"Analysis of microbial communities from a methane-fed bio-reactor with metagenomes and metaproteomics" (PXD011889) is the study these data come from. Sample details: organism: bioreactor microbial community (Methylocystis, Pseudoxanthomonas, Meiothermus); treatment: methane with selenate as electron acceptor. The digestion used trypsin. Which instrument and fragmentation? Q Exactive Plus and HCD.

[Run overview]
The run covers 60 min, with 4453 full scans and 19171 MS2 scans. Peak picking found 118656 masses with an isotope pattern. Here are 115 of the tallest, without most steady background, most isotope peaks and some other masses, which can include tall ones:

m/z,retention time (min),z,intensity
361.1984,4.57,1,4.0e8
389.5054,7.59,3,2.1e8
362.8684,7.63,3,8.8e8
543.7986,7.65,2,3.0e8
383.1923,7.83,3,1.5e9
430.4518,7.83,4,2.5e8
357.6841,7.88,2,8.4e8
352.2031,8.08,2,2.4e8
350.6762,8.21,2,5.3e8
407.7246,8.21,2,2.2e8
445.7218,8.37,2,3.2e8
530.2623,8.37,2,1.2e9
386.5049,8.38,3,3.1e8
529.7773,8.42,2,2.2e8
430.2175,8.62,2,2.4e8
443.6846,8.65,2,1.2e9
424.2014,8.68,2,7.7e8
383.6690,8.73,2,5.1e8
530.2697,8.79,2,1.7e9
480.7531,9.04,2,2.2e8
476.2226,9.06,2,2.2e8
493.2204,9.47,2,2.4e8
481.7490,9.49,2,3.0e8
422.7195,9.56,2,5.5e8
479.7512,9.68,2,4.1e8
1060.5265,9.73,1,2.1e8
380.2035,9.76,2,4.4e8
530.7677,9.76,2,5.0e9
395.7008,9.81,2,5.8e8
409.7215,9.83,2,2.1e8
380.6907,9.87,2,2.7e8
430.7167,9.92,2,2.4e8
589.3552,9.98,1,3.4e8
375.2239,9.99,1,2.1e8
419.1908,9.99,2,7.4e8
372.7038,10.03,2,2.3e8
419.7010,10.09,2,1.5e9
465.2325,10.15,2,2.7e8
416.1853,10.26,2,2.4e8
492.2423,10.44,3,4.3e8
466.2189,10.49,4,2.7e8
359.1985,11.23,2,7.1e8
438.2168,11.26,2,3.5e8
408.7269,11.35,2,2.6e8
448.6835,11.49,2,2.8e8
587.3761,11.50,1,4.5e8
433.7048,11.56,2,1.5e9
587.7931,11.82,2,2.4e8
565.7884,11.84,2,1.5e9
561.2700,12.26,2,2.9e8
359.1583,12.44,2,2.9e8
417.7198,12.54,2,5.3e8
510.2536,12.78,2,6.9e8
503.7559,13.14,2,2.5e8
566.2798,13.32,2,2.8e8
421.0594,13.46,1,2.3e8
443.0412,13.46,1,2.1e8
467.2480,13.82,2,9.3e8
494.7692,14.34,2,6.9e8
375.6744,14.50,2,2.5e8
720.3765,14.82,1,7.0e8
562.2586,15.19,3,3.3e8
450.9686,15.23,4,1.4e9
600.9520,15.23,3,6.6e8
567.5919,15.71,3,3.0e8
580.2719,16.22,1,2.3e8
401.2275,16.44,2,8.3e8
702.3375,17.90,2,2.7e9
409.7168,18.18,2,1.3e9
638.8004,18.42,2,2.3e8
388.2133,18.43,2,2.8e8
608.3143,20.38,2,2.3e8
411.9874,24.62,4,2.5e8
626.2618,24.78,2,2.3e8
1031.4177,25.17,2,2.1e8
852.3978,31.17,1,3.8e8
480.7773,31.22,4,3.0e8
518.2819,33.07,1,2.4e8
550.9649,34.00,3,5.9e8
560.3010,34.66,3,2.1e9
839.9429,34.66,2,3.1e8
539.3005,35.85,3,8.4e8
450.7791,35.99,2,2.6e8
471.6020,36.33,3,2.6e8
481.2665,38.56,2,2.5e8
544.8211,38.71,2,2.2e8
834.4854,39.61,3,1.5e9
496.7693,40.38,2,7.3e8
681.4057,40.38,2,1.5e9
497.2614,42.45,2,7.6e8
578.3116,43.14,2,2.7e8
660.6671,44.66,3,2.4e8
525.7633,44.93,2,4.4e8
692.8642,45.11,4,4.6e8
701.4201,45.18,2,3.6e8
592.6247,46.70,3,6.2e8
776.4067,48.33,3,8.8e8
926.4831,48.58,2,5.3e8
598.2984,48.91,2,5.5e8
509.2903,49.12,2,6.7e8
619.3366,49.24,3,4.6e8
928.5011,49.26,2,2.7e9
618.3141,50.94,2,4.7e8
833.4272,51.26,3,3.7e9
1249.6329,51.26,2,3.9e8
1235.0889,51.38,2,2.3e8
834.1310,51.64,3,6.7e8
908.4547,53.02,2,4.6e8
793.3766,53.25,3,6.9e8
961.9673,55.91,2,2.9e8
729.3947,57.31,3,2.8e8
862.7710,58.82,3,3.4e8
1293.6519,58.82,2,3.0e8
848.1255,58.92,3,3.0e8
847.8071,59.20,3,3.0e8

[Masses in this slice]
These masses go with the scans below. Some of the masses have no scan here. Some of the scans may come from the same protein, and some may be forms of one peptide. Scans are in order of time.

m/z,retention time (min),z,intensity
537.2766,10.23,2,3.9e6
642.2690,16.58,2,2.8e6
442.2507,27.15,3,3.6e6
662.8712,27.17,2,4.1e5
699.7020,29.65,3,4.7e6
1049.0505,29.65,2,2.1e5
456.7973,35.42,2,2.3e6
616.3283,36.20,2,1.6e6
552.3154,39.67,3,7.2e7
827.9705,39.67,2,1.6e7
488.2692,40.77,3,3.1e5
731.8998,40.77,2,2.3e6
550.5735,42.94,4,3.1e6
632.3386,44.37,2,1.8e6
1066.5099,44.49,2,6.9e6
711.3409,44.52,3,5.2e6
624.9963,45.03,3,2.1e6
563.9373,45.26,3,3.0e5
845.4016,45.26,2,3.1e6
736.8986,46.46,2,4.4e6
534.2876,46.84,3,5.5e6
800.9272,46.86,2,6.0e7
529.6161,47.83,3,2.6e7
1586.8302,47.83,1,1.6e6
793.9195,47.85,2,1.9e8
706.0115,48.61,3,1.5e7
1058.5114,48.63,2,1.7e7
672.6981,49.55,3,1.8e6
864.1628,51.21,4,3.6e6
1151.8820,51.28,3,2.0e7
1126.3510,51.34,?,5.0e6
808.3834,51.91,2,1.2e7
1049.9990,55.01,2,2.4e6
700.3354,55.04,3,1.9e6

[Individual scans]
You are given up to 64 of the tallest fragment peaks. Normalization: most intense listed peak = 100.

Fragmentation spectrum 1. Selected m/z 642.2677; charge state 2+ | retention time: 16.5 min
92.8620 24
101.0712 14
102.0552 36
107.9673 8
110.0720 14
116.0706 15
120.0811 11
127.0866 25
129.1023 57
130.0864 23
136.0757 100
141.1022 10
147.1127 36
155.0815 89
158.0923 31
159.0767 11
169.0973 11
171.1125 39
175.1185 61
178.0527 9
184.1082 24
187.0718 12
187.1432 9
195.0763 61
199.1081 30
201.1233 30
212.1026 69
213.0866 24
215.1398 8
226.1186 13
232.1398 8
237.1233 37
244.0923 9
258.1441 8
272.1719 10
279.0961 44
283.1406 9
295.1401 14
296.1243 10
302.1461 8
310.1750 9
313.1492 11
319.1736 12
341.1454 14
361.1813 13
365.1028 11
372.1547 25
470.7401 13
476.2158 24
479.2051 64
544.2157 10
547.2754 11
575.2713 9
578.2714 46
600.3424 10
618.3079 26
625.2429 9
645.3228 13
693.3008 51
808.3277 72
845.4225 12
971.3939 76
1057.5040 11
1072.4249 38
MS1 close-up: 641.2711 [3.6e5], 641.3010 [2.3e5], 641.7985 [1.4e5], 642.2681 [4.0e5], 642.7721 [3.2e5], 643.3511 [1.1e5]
Ranking: {"NPTYDDVC(+57.02)SGR": "99%"}
Fragment ions:
136.0757 → Imm-Y
158.0923 → y1-NH3
171.1125 → internal PT-CO
175.1185 → y1
184.1082 → a2
195.0763 → b2-NH3
199.1081 → internal PT
212.1026 → b2
232.1398 → y2
279.0961 → internal YD
295.1401 → b3-H2O
296.1243 → b3-NH3
302.1461 → y3-NH3
313.1492 → b3
319.1736 → y3
476.2158 → b4
479.2051 → y4
578.2714 → y5
693.3008 → y6
808.3277 → y7
971.3939 → y8
1072.4249 → y9

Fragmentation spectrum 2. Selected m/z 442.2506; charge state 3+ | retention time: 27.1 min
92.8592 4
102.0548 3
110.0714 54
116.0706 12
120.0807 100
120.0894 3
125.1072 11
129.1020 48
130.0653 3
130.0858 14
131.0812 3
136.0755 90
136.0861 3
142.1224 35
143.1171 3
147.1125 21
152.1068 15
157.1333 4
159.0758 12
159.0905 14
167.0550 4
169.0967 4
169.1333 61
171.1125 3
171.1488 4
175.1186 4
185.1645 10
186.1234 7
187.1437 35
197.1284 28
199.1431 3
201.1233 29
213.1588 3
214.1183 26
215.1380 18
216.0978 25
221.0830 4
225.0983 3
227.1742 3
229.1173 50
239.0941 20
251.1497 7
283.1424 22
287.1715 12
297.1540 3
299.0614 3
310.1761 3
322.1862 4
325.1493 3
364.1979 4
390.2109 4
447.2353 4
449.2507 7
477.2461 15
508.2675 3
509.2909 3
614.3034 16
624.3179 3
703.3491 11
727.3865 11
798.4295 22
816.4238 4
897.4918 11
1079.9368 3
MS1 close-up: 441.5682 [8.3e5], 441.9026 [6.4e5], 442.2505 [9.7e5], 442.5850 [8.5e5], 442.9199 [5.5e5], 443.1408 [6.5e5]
Ranking: {"LTGGVVAIHSGWK": "99%"}
Fragment ions:
110.0714 → Imm-H
129.1020 → y1-H2O
130.0858 → y1-NH3
147.1125 → y1
159.0905 → Imm-W
187.1437 → a2
197.1284 → b2-H2O
214.1183 → internal GGV
215.1380 → b2
216.0978 → internal TGG
322.1862 → internal AIH
364.1979 → y6^2+
390.2109 → y3
449.2507 → y8^2+
477.2461 → y4
614.3034 → y5
727.3865 → y6
798.4295 → y7
897.4918 → y8

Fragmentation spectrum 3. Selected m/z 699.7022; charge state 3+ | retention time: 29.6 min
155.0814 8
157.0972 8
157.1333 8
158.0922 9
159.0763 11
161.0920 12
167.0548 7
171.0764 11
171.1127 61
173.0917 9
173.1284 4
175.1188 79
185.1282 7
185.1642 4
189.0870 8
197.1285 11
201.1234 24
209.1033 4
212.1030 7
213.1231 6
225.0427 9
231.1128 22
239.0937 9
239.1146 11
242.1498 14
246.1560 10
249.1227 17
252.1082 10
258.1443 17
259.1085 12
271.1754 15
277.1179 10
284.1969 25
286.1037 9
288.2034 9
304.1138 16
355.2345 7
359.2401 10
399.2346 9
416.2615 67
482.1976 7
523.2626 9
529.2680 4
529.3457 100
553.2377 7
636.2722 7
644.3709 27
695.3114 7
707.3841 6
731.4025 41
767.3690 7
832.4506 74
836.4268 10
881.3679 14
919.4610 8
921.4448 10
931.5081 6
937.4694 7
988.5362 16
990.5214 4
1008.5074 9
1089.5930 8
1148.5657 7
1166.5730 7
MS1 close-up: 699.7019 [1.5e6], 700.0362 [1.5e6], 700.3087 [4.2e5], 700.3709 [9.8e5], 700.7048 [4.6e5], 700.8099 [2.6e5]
Ranking: {"AVLATHNETATGVTSDIAAVR": "99%"}
Fragment ions:
155.0814 → internal AT-H2O
157.0972 → internal GV
157.1333 → internal LA-CO
158.0922 → y1-NH3
159.0763 → internal TG
161.0920 → internal TS-CO
171.0764 → internal TS-H2O
171.1127 → b2
173.0917 → internal AT
173.1284 → internal VT-CO
175.1188 → y1
185.1282 → internal LA
189.0870 → internal TS
201.1234 → internal VT
239.1146 → internal TH
242.1498 → internal AAV
252.1082 → internal HN
258.1443 → internal TGV
284.1969 → b3
286.1037 → internal TSD-H2O
304.1138 → internal TSD
355.2345 → b4
399.2346 → y4-NH3
416.2615 → y4
482.1976 → internal THNE
529.3457 → y5
644.3709 → y6
707.3841 → b7
731.4025 → y7
832.4506 → y8
836.4268 → b8
919.4610 → b9-H2O
937.4694 → b9
988.5362 → y10
1008.5074 → b10
1089.5930 → y11
1148.5657 → b12-H2O
1166.5730 → b12

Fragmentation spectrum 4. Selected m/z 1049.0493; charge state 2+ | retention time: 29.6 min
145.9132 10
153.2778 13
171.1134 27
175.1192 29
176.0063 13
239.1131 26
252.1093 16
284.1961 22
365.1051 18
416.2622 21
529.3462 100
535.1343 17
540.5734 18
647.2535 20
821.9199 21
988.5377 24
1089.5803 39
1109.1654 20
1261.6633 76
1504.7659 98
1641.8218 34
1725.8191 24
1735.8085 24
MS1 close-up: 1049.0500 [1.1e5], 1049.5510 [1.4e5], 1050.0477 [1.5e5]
Same neutral mass as scan 3, in a different charge state and at about the same time. Recurring here: that scan's b2, b3, y1, y4, y5, y10 and y11.
Ranking: {"AVLATHNETATGVTSDIAAVR": "99%"}
Fragment ions:
171.1134 → b2
175.1192 → y1
239.1131 → internal TH
252.1093 → internal HN
284.1961 → b3
416.2622 → y4
529.3462 → y5
988.5377 → y10
1089.5803 → y11
1261.6633 → y13
1504.7659 → y15
1641.8218 → y16
1725.8191 → y17-NH3

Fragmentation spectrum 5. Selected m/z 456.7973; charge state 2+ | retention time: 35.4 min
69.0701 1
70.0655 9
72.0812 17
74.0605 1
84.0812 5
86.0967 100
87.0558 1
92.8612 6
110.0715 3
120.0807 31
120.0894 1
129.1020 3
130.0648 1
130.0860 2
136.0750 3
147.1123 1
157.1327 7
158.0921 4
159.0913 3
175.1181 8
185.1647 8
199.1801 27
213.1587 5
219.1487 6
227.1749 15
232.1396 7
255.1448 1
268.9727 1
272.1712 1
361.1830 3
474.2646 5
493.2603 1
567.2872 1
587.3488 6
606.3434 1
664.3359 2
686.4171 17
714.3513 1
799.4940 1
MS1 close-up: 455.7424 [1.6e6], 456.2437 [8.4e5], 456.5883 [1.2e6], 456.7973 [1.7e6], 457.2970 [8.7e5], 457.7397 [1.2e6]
Ranking: {"ILVLIEGR": "50%", "ILVILEGR": "50%"}
Fragment ions (best match):
72.0812 → Imm-V
86.0967 → Imm-L/I
158.0921 → y1-NH3
175.1181 → y1
185.1647 → internal LV-CO
199.1801 → a2
213.1587 → internal LV
227.1749 → b2
232.1396 → y2
361.1830 → y3
474.2646 → y4
587.3488 → y5
686.4171 → y6
799.4940 → y7

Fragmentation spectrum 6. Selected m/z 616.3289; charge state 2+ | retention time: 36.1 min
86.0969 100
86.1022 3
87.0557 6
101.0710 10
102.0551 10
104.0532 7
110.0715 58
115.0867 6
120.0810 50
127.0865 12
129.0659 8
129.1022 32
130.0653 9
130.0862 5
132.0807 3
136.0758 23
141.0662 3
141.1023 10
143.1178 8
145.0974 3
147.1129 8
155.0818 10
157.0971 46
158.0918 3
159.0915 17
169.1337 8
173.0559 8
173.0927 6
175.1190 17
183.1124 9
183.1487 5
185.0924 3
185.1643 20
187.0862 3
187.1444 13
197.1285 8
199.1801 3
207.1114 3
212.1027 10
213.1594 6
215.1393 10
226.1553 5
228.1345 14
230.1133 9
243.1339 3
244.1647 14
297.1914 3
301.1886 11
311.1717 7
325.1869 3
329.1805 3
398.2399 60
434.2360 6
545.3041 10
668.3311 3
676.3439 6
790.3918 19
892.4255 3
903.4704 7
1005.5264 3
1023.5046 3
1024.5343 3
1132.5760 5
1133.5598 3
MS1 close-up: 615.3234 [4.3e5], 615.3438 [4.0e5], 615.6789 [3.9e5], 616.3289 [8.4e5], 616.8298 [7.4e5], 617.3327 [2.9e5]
Ranking: {"VGATLNMFPGPK": "99%"}
Fragment ions:
86.0969 → Imm-L/I
87.0557 → Imm-N
101.0710 → internal GA-CO
104.0532 → Imm-M
120.0810 → Imm-F
127.0865 → internal PG-CO
129.0659 → internal GA
129.1022 → a2
130.0862 → y1-NH3
145.0974 → internal AT-CO
147.1129 → y1
155.0818 → internal PG
157.0971 → b2
173.0927 → internal AT
187.1444 → internal TL-CO
197.1285 → internal TL-H2O
212.1027 → internal GAT-H2O
215.1393 → internal TL
226.1553 → y2-H2O
228.1345 → b3
230.1133 → internal GAT
244.1647 → y2
301.1886 → y3
311.1717 → b4-H2O
329.1805 → b4
398.2399 → y4
545.3041 → y5
676.3439 → y6
790.3918 → y7
903.4704 → y8
1132.5760 → y11

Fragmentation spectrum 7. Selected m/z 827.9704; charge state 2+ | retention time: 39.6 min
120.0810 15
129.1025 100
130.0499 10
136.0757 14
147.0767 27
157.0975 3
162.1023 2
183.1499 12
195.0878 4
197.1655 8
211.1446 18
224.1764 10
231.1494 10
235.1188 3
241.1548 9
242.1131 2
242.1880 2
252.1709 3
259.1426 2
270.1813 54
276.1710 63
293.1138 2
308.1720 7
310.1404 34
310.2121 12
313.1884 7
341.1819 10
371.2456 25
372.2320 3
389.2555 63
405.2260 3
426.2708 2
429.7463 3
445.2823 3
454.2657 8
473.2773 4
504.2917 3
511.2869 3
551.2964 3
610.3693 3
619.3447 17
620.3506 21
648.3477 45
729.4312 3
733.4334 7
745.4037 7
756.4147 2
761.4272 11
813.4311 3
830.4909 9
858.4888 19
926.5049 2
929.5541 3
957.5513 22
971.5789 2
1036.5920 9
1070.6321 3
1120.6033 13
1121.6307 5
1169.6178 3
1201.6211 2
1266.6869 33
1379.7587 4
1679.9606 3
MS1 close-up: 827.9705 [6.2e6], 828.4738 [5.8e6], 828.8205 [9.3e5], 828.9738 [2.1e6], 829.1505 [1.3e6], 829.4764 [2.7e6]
Ranking: {"FKLPSGVIGHPIVYQ": "99%"}
Fragment ions:
120.0810 → Imm-F
129.1025 → internal GV-CO
130.0499 → y1-NH3
136.0757 → Imm-Y
147.0767 → y1
157.0975 → internal GV
183.1499 → internal LP-CO
195.0878 → internal GH
211.1446 → internal LP
235.1188 → internal HP
242.1131 → internal PSG
242.1880 → internal KL
259.1426 → b2-NH3
270.1813 → internal GVI
276.1710 → b2
293.1138 → y2-NH3
308.1720 → internal IGH
310.1404 → y2
310.2121 → internal PIV
341.1819 → internal PSGV
371.2456 → b3-H2O
372.2320 → b3-NH3
389.2555 → b3
405.2260 → internal IGHP
426.2708 → internal KLPS
454.2657 → internal PSGVI
473.2773 → internal PIVY
511.2869 → internal PSGVIG
619.3447 → y5
729.4312 → b7
756.4147 → y6
813.4311 → y7
926.5049 → y8
1036.5920 → b10
1169.6178 → y11
1266.6869 → y12
1379.7587 → y13

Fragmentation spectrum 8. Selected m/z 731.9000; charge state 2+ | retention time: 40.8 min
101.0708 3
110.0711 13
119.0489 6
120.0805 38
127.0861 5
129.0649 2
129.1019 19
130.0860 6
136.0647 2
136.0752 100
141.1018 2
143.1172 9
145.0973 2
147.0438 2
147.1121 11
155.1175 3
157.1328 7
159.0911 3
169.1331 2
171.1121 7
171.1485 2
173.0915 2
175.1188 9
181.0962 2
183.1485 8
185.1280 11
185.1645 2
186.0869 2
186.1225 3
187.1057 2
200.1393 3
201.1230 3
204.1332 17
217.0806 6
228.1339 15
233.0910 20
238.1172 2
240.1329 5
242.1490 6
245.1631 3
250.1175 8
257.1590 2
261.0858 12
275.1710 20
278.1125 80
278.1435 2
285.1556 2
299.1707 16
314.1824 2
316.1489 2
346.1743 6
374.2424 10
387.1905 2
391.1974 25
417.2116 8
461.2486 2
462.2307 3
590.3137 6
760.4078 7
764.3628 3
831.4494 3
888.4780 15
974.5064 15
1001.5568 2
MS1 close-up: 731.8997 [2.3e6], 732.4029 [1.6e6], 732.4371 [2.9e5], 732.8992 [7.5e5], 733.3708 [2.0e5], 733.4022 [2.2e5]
Ranking: {"YNLALGAGLSEVAGK": "99%"}
Fragment ions:
101.0708 → internal GA-CO
129.0649 → internal GA
129.1019 → y1-H2O
130.0860 → y1-NH3
136.0752 → Imm-Y
143.1172 → internal LG-CO
147.1121 → y1
157.1328 → internal LA-CO
171.1121 → internal LG
185.1280 → internal LA
186.0869 → internal GAG
186.1225 → y2-H2O
187.1057 → y2-NH3
200.1393 → internal NL-CO
201.1230 → internal LS
204.1332 → y2
217.0806 → internal SE
228.1339 → internal NL
242.1490 → internal ALG
250.1175 → a2
257.1590 → y3-H2O
261.0858 → b2-NH3
275.1710 → y3
278.1125 → b2
299.1707 → internal NLA
316.1489 → internal SEV
374.2424 → y4
391.1974 → b3
462.2307 → b4
590.3137 → y6
760.4078 → b8
831.4494 → y9
888.4780 → y10
1001.5568 → y11

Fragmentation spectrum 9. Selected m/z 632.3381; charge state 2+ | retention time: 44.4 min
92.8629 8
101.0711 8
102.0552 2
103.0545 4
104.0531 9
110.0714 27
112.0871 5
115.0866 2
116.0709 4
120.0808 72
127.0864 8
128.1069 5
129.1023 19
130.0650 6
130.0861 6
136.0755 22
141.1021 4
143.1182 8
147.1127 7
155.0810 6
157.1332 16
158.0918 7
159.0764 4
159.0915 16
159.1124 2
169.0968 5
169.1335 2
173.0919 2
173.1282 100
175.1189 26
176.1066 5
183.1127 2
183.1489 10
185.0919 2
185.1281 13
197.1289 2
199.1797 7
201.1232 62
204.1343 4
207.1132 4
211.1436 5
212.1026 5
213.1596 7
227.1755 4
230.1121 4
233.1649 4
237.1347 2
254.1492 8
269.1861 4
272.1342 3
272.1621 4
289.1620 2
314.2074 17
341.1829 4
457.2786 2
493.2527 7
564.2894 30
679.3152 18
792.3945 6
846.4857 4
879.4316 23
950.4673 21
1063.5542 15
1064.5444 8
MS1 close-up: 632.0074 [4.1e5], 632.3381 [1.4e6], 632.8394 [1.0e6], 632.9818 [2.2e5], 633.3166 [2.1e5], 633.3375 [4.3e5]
Ranking: {"SILASLDAGFNR": "99%"}
Fragment ions:
112.0871 → Imm-R-NH3
120.0808 → Imm-F
157.1332 → internal LA-CO
158.0918 → y1-NH3
159.0764 → internal AS
173.1282 → a2
175.1189 → y1
183.1127 → b2-H2O
185.1281 → internal LA
199.1797 → internal IL-CO
201.1232 → b2
227.1755 → internal IL
254.1492 → internal LAS-H2O
272.1342 → y2-NH3
272.1621 → internal LAS
289.1620 → y2
314.2074 → b3
493.2527 → y4
564.2894 → y5
679.3152 → y6
792.3945 → y7
879.4316 → y8
950.4673 → y9
1063.5542 → y10

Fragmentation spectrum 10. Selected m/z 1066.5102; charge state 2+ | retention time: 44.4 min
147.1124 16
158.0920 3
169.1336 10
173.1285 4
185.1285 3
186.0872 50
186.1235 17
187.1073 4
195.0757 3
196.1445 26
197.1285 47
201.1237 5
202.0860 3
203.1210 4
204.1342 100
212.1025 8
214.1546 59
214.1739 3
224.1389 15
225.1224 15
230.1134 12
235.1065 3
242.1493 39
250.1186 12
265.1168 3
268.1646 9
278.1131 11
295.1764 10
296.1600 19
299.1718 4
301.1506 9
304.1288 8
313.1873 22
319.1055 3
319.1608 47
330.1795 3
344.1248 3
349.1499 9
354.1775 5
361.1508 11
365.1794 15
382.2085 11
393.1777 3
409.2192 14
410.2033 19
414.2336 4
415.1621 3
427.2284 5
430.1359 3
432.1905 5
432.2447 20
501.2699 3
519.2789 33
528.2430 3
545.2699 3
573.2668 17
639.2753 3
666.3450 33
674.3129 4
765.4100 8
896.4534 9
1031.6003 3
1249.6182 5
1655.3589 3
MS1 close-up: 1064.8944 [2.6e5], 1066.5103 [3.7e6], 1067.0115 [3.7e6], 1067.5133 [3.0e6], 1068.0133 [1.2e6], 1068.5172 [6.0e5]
Ranking: {"QLANYTQM(+15.99)GGGVMVFSLDGK": "98%"}
Fragment ions:
147.1124 → y1
158.0920 → internal AN-CO
173.1285 → internal SL-CO
185.1285 → internal LA
186.0872 → internal AN
186.1235 → y2-H2O
187.1073 → y2-NH3
201.1237 → internal SL
204.1342 → y2
212.1025 → internal TQ-H2O
214.1546 → a2
224.1389 → b2-H2O
225.1224 → b2-NH3
230.1134 → internal TQ
235.1065 → internal FS
242.1493 → b2
250.1186 → internal NY-CO
265.1168 → internal YT
278.1131 → internal NY
295.1764 → b3-H2O
296.1600 → b3-NH3
299.1718 → internal LAN
301.1506 → y3-H2O
313.1873 → b3
319.1055 → internal M(+15.99)GGG
319.1608 → y3
349.1499 → internal ANY
393.1777 → internal YTQ
409.2192 → b4-H2O
410.2033 → b4-NH3
414.2336 → y4-H2O
427.2284 → b4
432.2447 → y4
501.2699 → y5-H2O
519.2789 → y5
573.2668 → b5-NH3
666.3450 → y6
674.3129 → b6-NH3
765.4100 → y7
896.4534 → y8
1249.6182 → y13-CH4SO

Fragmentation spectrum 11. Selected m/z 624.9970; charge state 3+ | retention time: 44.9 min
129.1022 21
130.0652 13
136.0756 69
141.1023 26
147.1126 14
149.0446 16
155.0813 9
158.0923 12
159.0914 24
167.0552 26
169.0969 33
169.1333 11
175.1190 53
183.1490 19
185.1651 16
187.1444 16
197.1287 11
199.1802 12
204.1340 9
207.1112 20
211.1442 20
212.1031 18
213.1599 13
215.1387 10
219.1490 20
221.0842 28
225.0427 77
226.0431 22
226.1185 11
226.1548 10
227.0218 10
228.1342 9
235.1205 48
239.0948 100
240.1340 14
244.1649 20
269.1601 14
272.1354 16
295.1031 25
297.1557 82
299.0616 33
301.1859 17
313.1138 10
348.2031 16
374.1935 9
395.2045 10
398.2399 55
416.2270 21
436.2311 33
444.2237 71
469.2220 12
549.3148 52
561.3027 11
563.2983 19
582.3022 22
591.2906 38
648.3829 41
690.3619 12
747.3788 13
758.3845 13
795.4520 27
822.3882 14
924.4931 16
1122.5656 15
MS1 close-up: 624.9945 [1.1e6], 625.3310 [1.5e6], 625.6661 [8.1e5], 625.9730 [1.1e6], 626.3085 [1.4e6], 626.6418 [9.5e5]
Ranking: {"YAPHLPAAQEFVLFNR": "99%"}
Fragment ions:
136.0756 → Imm-Y
158.0923 → y1-NH3
175.1190 → y1
207.1112 → a2
240.1340 → internal PAA
272.1354 → y2-NH3
348.2031 → internal PHL
436.2311 → y3
469.2220 → b4
549.3148 → y4
582.3022 → b5
648.3829 → y5
795.4520 → y6
924.4931 → y7

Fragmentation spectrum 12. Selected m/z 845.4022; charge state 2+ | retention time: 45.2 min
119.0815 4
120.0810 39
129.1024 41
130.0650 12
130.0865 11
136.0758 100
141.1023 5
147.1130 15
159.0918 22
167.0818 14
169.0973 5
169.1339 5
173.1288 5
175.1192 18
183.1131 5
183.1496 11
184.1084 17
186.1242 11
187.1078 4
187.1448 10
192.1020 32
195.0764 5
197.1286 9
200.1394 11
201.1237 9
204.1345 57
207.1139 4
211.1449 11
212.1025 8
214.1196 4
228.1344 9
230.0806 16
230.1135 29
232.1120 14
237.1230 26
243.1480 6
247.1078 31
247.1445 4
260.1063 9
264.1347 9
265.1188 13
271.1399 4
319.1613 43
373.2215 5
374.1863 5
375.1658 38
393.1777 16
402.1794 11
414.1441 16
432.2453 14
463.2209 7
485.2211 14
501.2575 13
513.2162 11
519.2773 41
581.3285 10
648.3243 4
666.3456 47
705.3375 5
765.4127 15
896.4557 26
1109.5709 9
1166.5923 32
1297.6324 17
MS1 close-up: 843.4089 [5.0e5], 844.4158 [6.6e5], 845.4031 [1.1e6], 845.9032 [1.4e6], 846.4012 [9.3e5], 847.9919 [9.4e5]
Relative to scan 10, this peptide measures about 442.22 Da lighter. Recurring here: that scan's y1, y2, y3, y4, y5, y6, y7 and y8.
Ranking: {"YTQMGGGVMVFSLDGK": "99%"}
Fragment ions:
120.0810 → Imm-F
129.1024 → y1-H2O
130.0865 → y1-NH3
136.0758 → Imm-Y
147.1130 → y1
173.1288 → internal SL-CO
183.1131 → internal SL-H2O
186.1242 → y2-H2O
187.1078 → y2-NH3
201.1237 → internal SL
204.1345 → y2
212.1025 → internal TQ-H2O
214.1196 → internal GGV
230.1135 → internal TQ
232.1120 → internal QM-CO
237.1230 → a2
247.1078 → b2-H2O
247.1445 → internal VF
260.1063 → internal QM
265.1188 → b2
271.1399 → internal GGGV
319.1613 → y3
375.1658 → b3-H2O
393.1777 → b3
432.2453 → y4
463.2209 → internal FSLD
519.2773 → y5
666.3456 → y6
765.4127 → y7
896.4557 → y8
1109.5709 → y11
1166.5923 → y12
1297.6324 → y13

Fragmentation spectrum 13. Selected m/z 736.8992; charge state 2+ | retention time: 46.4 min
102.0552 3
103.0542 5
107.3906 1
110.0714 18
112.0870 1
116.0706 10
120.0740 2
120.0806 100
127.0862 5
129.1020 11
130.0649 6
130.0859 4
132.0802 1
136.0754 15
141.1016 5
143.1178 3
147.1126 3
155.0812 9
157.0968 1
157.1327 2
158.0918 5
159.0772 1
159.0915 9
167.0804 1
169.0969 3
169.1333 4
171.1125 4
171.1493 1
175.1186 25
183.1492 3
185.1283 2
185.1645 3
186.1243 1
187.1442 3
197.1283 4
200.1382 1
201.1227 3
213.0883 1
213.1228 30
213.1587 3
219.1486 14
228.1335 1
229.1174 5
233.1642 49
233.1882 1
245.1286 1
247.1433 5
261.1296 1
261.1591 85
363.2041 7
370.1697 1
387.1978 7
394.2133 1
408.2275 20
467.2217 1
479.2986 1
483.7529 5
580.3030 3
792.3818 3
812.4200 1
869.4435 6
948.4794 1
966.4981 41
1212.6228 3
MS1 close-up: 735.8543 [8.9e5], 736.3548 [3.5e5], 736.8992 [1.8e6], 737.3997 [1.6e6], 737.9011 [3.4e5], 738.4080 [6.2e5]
Ranking: {"FLFVPGPTNLPDR": "99%"}
Fragment ions:
112.0870 → Imm-R-NH3
120.0806 → Imm-F
127.0862 → internal PG-CO
155.0812 → internal PG
158.0918 → y1-NH3
169.1333 → internal VP-CO
175.1186 → y1
197.1283 → internal VP
200.1382 → internal NL-CO
213.0883 → internal PD
219.1486 → internal FV-CO
228.1335 → internal NL
233.1642 → a2
247.1433 → internal FV
261.1591 → b2
370.1697 → y3-NH3
387.1978 → y3
408.2275 → b3
467.2217 → internal PGPTN
483.7529 → y9^2+
812.4200 → y7
869.4435 → y8
948.4794 → y9-H2O
966.4981 → y9

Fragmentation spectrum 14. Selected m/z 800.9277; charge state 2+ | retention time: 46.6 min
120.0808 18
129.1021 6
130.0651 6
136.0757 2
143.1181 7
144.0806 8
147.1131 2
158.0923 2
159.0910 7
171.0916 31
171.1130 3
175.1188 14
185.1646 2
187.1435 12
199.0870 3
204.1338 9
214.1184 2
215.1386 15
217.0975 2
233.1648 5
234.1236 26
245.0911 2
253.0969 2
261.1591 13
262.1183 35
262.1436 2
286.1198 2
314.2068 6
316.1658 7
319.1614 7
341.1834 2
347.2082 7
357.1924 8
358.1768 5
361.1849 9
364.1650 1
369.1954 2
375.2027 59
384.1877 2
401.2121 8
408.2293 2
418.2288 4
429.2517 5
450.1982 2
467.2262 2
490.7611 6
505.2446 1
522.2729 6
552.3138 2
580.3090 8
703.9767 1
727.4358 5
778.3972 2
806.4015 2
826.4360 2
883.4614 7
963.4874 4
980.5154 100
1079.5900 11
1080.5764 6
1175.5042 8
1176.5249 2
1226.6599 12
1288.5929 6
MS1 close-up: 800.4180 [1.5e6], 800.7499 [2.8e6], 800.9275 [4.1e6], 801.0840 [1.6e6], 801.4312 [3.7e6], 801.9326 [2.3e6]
Ranking: no peptide assigned

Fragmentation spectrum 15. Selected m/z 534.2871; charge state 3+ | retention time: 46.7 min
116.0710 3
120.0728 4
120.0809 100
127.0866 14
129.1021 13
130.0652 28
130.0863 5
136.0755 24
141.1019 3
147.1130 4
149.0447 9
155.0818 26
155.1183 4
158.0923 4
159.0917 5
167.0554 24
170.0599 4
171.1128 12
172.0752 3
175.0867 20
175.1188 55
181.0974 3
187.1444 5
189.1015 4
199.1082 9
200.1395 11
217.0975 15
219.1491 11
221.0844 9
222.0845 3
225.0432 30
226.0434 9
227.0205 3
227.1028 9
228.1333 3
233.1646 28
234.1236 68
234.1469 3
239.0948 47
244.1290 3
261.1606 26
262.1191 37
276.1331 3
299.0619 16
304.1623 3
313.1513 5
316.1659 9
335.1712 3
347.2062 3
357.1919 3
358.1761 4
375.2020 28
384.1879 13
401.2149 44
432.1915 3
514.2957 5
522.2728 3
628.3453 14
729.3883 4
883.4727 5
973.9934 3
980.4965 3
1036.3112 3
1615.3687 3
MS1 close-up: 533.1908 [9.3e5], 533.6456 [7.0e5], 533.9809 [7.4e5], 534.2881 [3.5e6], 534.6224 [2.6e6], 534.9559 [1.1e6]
Ranking: unidentified

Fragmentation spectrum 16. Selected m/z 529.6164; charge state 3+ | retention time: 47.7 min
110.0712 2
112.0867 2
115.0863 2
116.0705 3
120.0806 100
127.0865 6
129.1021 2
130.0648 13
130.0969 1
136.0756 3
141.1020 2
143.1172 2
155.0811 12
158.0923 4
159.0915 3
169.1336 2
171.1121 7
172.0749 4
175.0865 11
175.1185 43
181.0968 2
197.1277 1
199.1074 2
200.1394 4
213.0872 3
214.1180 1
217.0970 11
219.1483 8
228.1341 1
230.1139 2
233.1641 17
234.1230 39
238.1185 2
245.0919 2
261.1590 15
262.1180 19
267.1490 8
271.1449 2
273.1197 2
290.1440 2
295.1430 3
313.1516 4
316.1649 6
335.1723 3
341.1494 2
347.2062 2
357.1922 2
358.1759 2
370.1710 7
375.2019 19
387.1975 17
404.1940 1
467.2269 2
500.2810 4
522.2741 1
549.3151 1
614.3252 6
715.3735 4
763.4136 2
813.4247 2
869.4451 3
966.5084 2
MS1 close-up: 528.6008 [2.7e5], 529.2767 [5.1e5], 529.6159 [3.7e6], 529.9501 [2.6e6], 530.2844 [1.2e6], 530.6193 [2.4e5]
Against scan 13, this peptide measures about 114.04 Da heavier. Shared peaks include scan 13's y1, y3 and y8. Moved by the same mass: that scan's b2 to 375.2019 (b3 here), b3 to 522.2741 (b4 here).
Ranking: {"NFLFVPGPTNLPDR": "99%"}
Fragment ions:
112.0867 → Imm-R-NH3
120.0806 → Imm-F
127.0865 → internal PG-CO
155.0811 → internal PG
158.0923 → y1-NH3
169.1336 → internal VP-CO
171.1121 → internal PT-CO
175.1185 → y1
181.0968 → internal PT-H2O
197.1277 → internal VP
199.1074 → internal PT
200.1394 → internal NL-CO
213.0872 → internal PD
228.1341 → internal NL
233.1641 → internal FL-CO
234.1230 → a2
245.0919 → b2-NH3
261.1590 → internal FL
262.1180 → b2
273.1197 → y2-NH3
290.1440 → y2
313.1516 → internal PTN
347.2062 → a3
357.1922 → b3-H2O
358.1759 → b3-NH3
370.1710 → y3-NH3
375.2019 → b3
387.1975 → y3
467.2269 → internal PGPTN
500.2810 → y4
522.2741 → b4
614.3252 → y5
715.3735 → y6
869.4451 → y8

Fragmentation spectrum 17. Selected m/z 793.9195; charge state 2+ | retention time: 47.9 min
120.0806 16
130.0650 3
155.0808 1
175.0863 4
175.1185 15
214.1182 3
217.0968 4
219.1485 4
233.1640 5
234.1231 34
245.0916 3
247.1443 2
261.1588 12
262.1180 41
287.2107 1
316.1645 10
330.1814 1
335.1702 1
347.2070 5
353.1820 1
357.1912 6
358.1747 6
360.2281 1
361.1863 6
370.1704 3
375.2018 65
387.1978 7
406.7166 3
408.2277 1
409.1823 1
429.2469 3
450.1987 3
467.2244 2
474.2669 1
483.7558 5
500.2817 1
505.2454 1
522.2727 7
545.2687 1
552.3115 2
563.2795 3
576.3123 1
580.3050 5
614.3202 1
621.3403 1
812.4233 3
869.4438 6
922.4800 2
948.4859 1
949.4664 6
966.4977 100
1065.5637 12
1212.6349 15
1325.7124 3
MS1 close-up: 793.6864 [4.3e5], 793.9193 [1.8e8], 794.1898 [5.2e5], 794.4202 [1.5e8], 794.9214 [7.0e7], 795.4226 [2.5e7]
The same neutral mass as scan 16, at another charge and at about the same time. Recurring here: that scan's b2, b3, b4, y1, y3, y4, y5 and y8.
Ranking: {"NFLFVPGPTNLPDR": "99%"}
Fragment ions:
120.0806 → Imm-F
155.0808 → internal PG
175.1185 → y1
219.1485 → internal FV-CO
233.1640 → internal FL-CO
234.1231 → a2
245.0916 → b2-NH3
247.1443 → internal FV
261.1588 → internal FL
262.1180 → b2
347.2070 → a3
353.1820 → internal PGPT
357.1912 → b3-H2O
358.1747 → b3-NH3
360.2281 → internal LFV
370.1704 → y3-NH3
375.2018 → b3
387.1978 → y3
406.7166 → y7^2+
408.2277 → internal FLF
467.2244 → internal PGPTN
483.7558 → y9^2+
500.2817 → y4
505.2454 → b4-NH3
522.2727 → b4
580.3050 → internal PGPTNL
614.3202 → y5
621.3403 → b5
812.4233 → y7
869.4438 → y8
948.4859 → y9-H2O
949.4664 → y9-NH3
966.4977 → y9
1065.5637 → y10
1212.6349 → y11
1325.7124 → y12

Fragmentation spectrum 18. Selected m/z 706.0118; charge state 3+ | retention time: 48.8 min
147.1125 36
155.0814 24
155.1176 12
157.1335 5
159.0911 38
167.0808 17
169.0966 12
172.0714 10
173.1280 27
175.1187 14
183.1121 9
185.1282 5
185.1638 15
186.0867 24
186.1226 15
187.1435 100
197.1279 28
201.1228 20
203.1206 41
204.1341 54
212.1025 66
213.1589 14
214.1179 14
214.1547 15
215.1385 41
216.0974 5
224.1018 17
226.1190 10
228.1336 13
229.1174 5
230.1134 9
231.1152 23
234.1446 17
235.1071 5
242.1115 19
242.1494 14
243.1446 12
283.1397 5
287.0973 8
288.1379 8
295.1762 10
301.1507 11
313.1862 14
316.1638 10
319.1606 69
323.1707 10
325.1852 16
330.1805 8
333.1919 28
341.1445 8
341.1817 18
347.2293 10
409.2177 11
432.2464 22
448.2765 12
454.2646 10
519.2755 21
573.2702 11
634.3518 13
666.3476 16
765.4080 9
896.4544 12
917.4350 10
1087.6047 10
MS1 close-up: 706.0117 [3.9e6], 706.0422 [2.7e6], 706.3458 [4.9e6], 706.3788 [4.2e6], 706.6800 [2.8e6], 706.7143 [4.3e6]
Against scan 10, the neutral mass is about 15.99 Da lighter. Shared peaks include scan 10's y1, y2, y3, y4, y5, y6, y7 and y8.
Ranking: {"QLANYTQMGGGVMVFSLDGK": "99%"}
Fragment ions:
147.1125 → y1
172.0714 → internal GGG
186.1226 → y2-H2O
204.1341 → y2
214.1179 → internal GGV
214.1547 → a2
242.1494 → b2
288.1379 → internal GVM
295.1762 → b3-H2O
301.1507 → y3-H2O
313.1862 → b3
319.1606 → y3
409.2177 → b4-H2O
432.2464 → y4
519.2755 → y5
573.2702 → b5-NH3
666.3476 → y6
765.4080 → y7
896.4544 → y8

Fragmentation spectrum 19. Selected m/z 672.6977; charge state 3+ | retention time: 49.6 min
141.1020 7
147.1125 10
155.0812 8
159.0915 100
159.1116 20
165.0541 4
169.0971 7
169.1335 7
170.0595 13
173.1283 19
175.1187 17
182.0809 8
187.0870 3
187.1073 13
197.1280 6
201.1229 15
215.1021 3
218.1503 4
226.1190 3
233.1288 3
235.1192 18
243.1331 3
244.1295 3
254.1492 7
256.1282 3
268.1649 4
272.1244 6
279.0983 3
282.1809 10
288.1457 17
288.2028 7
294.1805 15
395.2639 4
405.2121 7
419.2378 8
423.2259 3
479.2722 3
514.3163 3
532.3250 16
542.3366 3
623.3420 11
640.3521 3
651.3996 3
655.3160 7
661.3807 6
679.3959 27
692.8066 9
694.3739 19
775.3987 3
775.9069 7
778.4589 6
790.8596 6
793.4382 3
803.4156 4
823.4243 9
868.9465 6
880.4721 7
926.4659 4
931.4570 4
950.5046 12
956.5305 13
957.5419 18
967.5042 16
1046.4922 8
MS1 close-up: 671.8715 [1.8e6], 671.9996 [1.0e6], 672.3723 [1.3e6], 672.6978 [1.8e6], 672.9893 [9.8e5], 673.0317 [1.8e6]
Ranking: {"HPALLFVDGVSSVASLEFK": "99%"}
Fragment ions:
147.1125 → y1
226.1190 → internal GVS-H2O
235.1192 → b2
244.1295 → internal GVS
272.1244 → internal VDG
282.1809 → internal PAL
288.1457 → b3-H2O
294.1805 → y2
395.2639 → internal PALL
405.2121 → y3-H2O
419.2378 → b4
423.2259 → y3
514.3163 → b5-H2O
532.3250 → b5
623.3420 → y5
651.3996 → a6
661.3807 → b6-H2O
679.3959 → b6
694.3739 → y6
778.4589 → b7
793.4382 → y7
880.4721 → y8
950.5046 → b9
967.5042 → y9

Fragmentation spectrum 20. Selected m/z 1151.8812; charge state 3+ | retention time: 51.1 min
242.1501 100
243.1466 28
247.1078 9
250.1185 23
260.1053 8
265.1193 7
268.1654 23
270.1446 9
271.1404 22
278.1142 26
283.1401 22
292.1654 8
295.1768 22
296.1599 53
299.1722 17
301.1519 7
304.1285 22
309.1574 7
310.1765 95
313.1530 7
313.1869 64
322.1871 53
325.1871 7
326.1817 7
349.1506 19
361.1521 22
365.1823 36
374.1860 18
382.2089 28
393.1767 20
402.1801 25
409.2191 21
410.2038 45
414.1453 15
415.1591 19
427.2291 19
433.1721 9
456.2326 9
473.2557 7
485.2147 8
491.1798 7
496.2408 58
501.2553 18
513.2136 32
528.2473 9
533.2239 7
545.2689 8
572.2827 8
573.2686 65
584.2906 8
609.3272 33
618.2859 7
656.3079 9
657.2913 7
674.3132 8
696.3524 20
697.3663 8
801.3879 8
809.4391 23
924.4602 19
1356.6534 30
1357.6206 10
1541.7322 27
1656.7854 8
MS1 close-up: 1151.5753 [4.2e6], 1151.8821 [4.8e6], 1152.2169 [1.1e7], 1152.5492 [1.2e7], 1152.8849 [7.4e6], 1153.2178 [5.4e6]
Ranking: no peptide assigned

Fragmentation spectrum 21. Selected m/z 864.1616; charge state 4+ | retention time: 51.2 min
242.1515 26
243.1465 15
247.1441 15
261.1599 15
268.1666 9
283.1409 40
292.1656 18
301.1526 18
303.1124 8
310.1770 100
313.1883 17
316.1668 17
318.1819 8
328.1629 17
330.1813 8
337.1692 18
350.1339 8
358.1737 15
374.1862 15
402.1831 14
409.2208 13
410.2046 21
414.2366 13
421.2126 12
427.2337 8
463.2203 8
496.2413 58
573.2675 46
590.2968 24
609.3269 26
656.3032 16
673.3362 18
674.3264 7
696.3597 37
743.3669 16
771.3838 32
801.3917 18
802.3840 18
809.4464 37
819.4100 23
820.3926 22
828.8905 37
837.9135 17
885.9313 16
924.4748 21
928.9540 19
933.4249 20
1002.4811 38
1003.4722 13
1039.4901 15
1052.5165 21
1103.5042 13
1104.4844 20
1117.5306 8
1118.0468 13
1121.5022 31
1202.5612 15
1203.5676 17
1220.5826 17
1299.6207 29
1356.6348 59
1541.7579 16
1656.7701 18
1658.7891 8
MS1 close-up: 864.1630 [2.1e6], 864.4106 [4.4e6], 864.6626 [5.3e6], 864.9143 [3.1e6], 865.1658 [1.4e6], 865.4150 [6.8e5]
Ranking: no peptide assigned

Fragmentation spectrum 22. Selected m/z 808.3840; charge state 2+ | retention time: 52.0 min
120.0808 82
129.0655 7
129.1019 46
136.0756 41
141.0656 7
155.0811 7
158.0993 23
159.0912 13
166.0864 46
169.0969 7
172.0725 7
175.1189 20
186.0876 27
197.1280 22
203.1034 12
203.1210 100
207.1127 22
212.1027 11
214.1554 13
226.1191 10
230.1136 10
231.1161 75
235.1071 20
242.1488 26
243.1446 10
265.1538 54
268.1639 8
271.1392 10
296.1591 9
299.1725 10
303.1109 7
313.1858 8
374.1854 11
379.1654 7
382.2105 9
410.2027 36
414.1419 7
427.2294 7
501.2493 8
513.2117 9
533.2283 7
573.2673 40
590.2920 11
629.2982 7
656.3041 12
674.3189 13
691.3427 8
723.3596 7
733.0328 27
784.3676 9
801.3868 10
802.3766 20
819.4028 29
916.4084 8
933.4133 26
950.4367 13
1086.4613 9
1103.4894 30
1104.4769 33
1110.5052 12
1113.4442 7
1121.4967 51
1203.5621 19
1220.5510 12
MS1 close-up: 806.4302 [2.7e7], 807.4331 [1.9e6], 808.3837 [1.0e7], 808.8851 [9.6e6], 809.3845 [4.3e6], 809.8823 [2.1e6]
Relative to scan 18, the neutral mass is about 500.26 Da lighter. Recurring here: that scan's b2 and b3. Shifted by that mass: that scan's y6 to 166.0864 (y1 here), y7 to 265.1538 (y2 here).
Ranking: {"QLANYTQMGGGVMVF": "99%"}
Fragment ions:
120.0808 → Imm-F
136.0756 → Imm-Y
166.0864 → y1
172.0725 → internal GGG
186.0876 → internal AN
203.1210 → internal VM-CO
212.1027 → internal TQ-H2O
214.1554 → a2
230.1136 → internal TQ
231.1161 → internal VM
242.1488 → b2
265.1538 → y2
271.1392 → internal GGGV
296.1591 → b3-NH3
299.1725 → internal LAN
303.1109 → internal MGGG
313.1858 → b3
410.2027 → b4-NH3
427.2294 → b4
573.2673 → b5-NH3
590.2920 → b5
674.3189 → b6-NH3
691.3427 → b6
801.3868 → b7-H2O
802.3766 → b7-NH3
819.4028 → b7
933.4133 → b8-NH3
950.4367 → b8
1103.4894 → b11-H2O
1104.4769 → b11-NH3
1121.4967 → b11

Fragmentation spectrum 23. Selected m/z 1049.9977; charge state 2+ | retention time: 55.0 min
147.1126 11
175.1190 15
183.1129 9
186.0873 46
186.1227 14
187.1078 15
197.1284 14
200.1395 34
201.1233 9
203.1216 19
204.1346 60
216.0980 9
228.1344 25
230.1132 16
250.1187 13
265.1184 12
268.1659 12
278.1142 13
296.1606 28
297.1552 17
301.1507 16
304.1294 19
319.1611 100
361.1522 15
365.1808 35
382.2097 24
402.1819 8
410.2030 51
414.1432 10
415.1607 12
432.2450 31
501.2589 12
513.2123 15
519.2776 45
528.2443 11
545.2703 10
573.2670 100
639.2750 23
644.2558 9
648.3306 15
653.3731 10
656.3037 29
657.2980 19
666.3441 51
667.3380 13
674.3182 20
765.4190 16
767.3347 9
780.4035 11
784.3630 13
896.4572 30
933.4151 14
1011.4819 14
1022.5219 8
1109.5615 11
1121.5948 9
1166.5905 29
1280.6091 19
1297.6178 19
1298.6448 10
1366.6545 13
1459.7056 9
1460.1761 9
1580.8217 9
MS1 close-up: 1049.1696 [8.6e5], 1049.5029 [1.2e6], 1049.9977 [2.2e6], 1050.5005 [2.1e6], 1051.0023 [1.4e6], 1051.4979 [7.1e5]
Against scan 18, this peptide measures about 17.03 Da lighter. Shared peaks include that scan's y1, y2, y3, y4, y5, y6, y7 and y8. Shifted by that mass: scan 18's b3 to 296.1606.
Ranking: {"(-17.03)-QLANYTQMGGGVMVFSLDGK": "99%"}
Fragment ions:
147.1126 → y1
183.1129 → internal SL-H2O
186.0873 → internal AN
186.1227 → y2-H2O
187.1078 → y2-NH3
197.1284 → a2
201.1233 → internal SL
204.1346 → y2
230.1132 → internal TQ
250.1187 → internal NY-CO
265.1184 → internal YT
268.1659 → a3
278.1142 → internal NY
296.1606 → b3
301.1507 → y3-H2O
319.1611 → y3
361.1522 → internal TQM
382.2097 → a4
410.2030 → b4
432.2450 → y4
519.2776 → y5
545.2703 → a5
573.2670 → b5
648.3306 → y6-H2O
656.3037 → b6-H2O
666.3441 → y6
674.3182 → b6
765.4190 → y7
784.3630 → b7-H2O
896.4572 → y8
933.4151 → b8
1109.5615 → y11
1166.5905 → y12
1280.6091 → y13-NH3
1297.6178 → y13

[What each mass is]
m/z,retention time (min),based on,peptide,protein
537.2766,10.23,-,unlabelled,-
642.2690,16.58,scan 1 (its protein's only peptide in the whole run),NPTYDDVC(+57.02)SGR,msrA (rests on one peptide)
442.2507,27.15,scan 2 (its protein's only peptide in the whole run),LTGGVVAIHSGWK,ubiE (rests on one peptide)
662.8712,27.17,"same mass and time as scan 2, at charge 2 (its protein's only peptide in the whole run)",LTGGVVAIHSGWK,ubiE (rests on one peptide)
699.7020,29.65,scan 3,AVLATHNETATGVTSDIAAVR,Serine--glyoxylate aminotransferase (A0A3G8M626)
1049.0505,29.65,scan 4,AVLATHNETATGVTSDIAAVR,Serine--glyoxylate aminotransferase (A0A3G8M626)
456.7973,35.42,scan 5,ILVLIEGR (I or L uncertain),ppk2
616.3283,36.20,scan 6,VGATLNMFPGPK,"PQQ-dependent dehydrogenase, methanol/ethanol family (A0ABX6EHT5)"
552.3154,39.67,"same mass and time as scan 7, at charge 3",FKLPSGVIGHPIVYQ,"PQQ-dependent dehydrogenase, methanol/ethanol family (A0ABX6EHT5)"
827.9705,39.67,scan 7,FKLPSGVIGHPIVYQ,"PQQ-dependent dehydrogenase, methanol/ethanol family (A0ABX6EHT5)"
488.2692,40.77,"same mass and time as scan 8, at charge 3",YNLALGAGLSEVAGK,Serine--glyoxylate aminotransferase (A0A3G8M626)
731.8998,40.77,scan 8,YNLALGAGLSEVAGK,Serine--glyoxylate aminotransferase (A0A3G8M626)
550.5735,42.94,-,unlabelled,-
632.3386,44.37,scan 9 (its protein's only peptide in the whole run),SILASLDAGFNR,secD (rests on one peptide)
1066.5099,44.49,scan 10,QLANYTQM(+15.99)GGGVMVFSLDGK,"PQQ-dependent dehydrogenase, methanol/ethanol family (A0ABX6EHT5)"
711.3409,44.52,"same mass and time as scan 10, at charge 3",QLANYTQM(+15.99)GGGVMVFSLDGK,"PQQ-dependent dehydrogenase, methanol/ethanol family (A0ABX6EHT5)"
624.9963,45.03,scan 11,YAPHLPAAQEFVLFNR,ppk2
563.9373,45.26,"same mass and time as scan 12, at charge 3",YTQMGGGVMVFSLDGK,"PQQ-dependent dehydrogenase, methanol/ethanol family (A0ABX6EHT5)"
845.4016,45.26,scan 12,YTQMGGGVMVFSLDGK,"PQQ-dependent dehydrogenase, methanol/ethanol family (A0ABX6EHT5)"
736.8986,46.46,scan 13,FLFVPGPTNLPDR,Serine--glyoxylate aminotransferase (A0A3G8M626)
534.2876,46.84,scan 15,unlabelled,-
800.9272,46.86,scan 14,unlabelled,-
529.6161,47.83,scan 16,NFLFVPGPTNLPDR,Serine--glyoxylate aminotransferase (A0A3G8M626)
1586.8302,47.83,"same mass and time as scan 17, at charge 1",NFLFVPGPTNLPDR,Serine--glyoxylate aminotransferase (A0A3G8M626)
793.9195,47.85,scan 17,NFLFVPGPTNLPDR,Serine--glyoxylate aminotransferase (A0A3G8M626)
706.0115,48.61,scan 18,QLANYTQMGGGVMVFSLDGK,"PQQ-dependent dehydrogenase, methanol/ethanol family (A0ABX6EHT5)"
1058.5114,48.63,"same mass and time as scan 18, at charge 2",QLANYTQMGGGVMVFSLDGK,"PQQ-dependent dehydrogenase, methanol/ethanol family (A0ABX6EHT5)"
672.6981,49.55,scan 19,HPALLFVDGVSSVASLEFK,Serine--glyoxylate aminotransferase (A0A3G8M626)
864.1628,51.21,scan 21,unlabelled,-
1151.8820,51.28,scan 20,unlabelled,-
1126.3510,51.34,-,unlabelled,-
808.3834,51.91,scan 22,QLANYTQMGGGVMVF,"PQQ-dependent dehydrogenase, methanol/ethanol family (A0ABX6EHT5)"
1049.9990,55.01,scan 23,(-17.03)-QLANYTQMGGGVMVFSLDGK,"PQQ-dependent dehydrogenase, methanol/ethanol family (A0ABX6EHT5)"
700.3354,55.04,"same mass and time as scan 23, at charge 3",(-17.03)-QLANYTQMGGGVMVFSLDGK,"PQQ-dependent dehydrogenase, methanol/ethanol family (A0ABX6EHT5)"

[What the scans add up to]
- Scans 3, 4, 8, 13, 16, 17 and 19: 5 peptides of Serine--glyoxylate aminotransferase (EHO51_12220, A0A3G8M626, Methylocystis rosea). These scans cover residues 10-23, 140-160, 168-186 and 329-343 of its 397 residues.
- Scans 5 and 11: 2 peptides of ADP/GDP-polyphosphate phosphotransferase (ppk2, A0ABX6EPI9, Methylocystis rosea). These scans cover residues 47-54 and 96-111 of its 268 residues.
- Scans 6, 7, 10, 12, 18, 22 and 23: 5 peptides of PQQ-dependent dehydrogenase, methanol/ethanol family (F7D13_08115, A0ABX6EHT5, Methylocystis rosea). These scans cover residues 459-470, 537-551 and 591-610 of its 624 residues.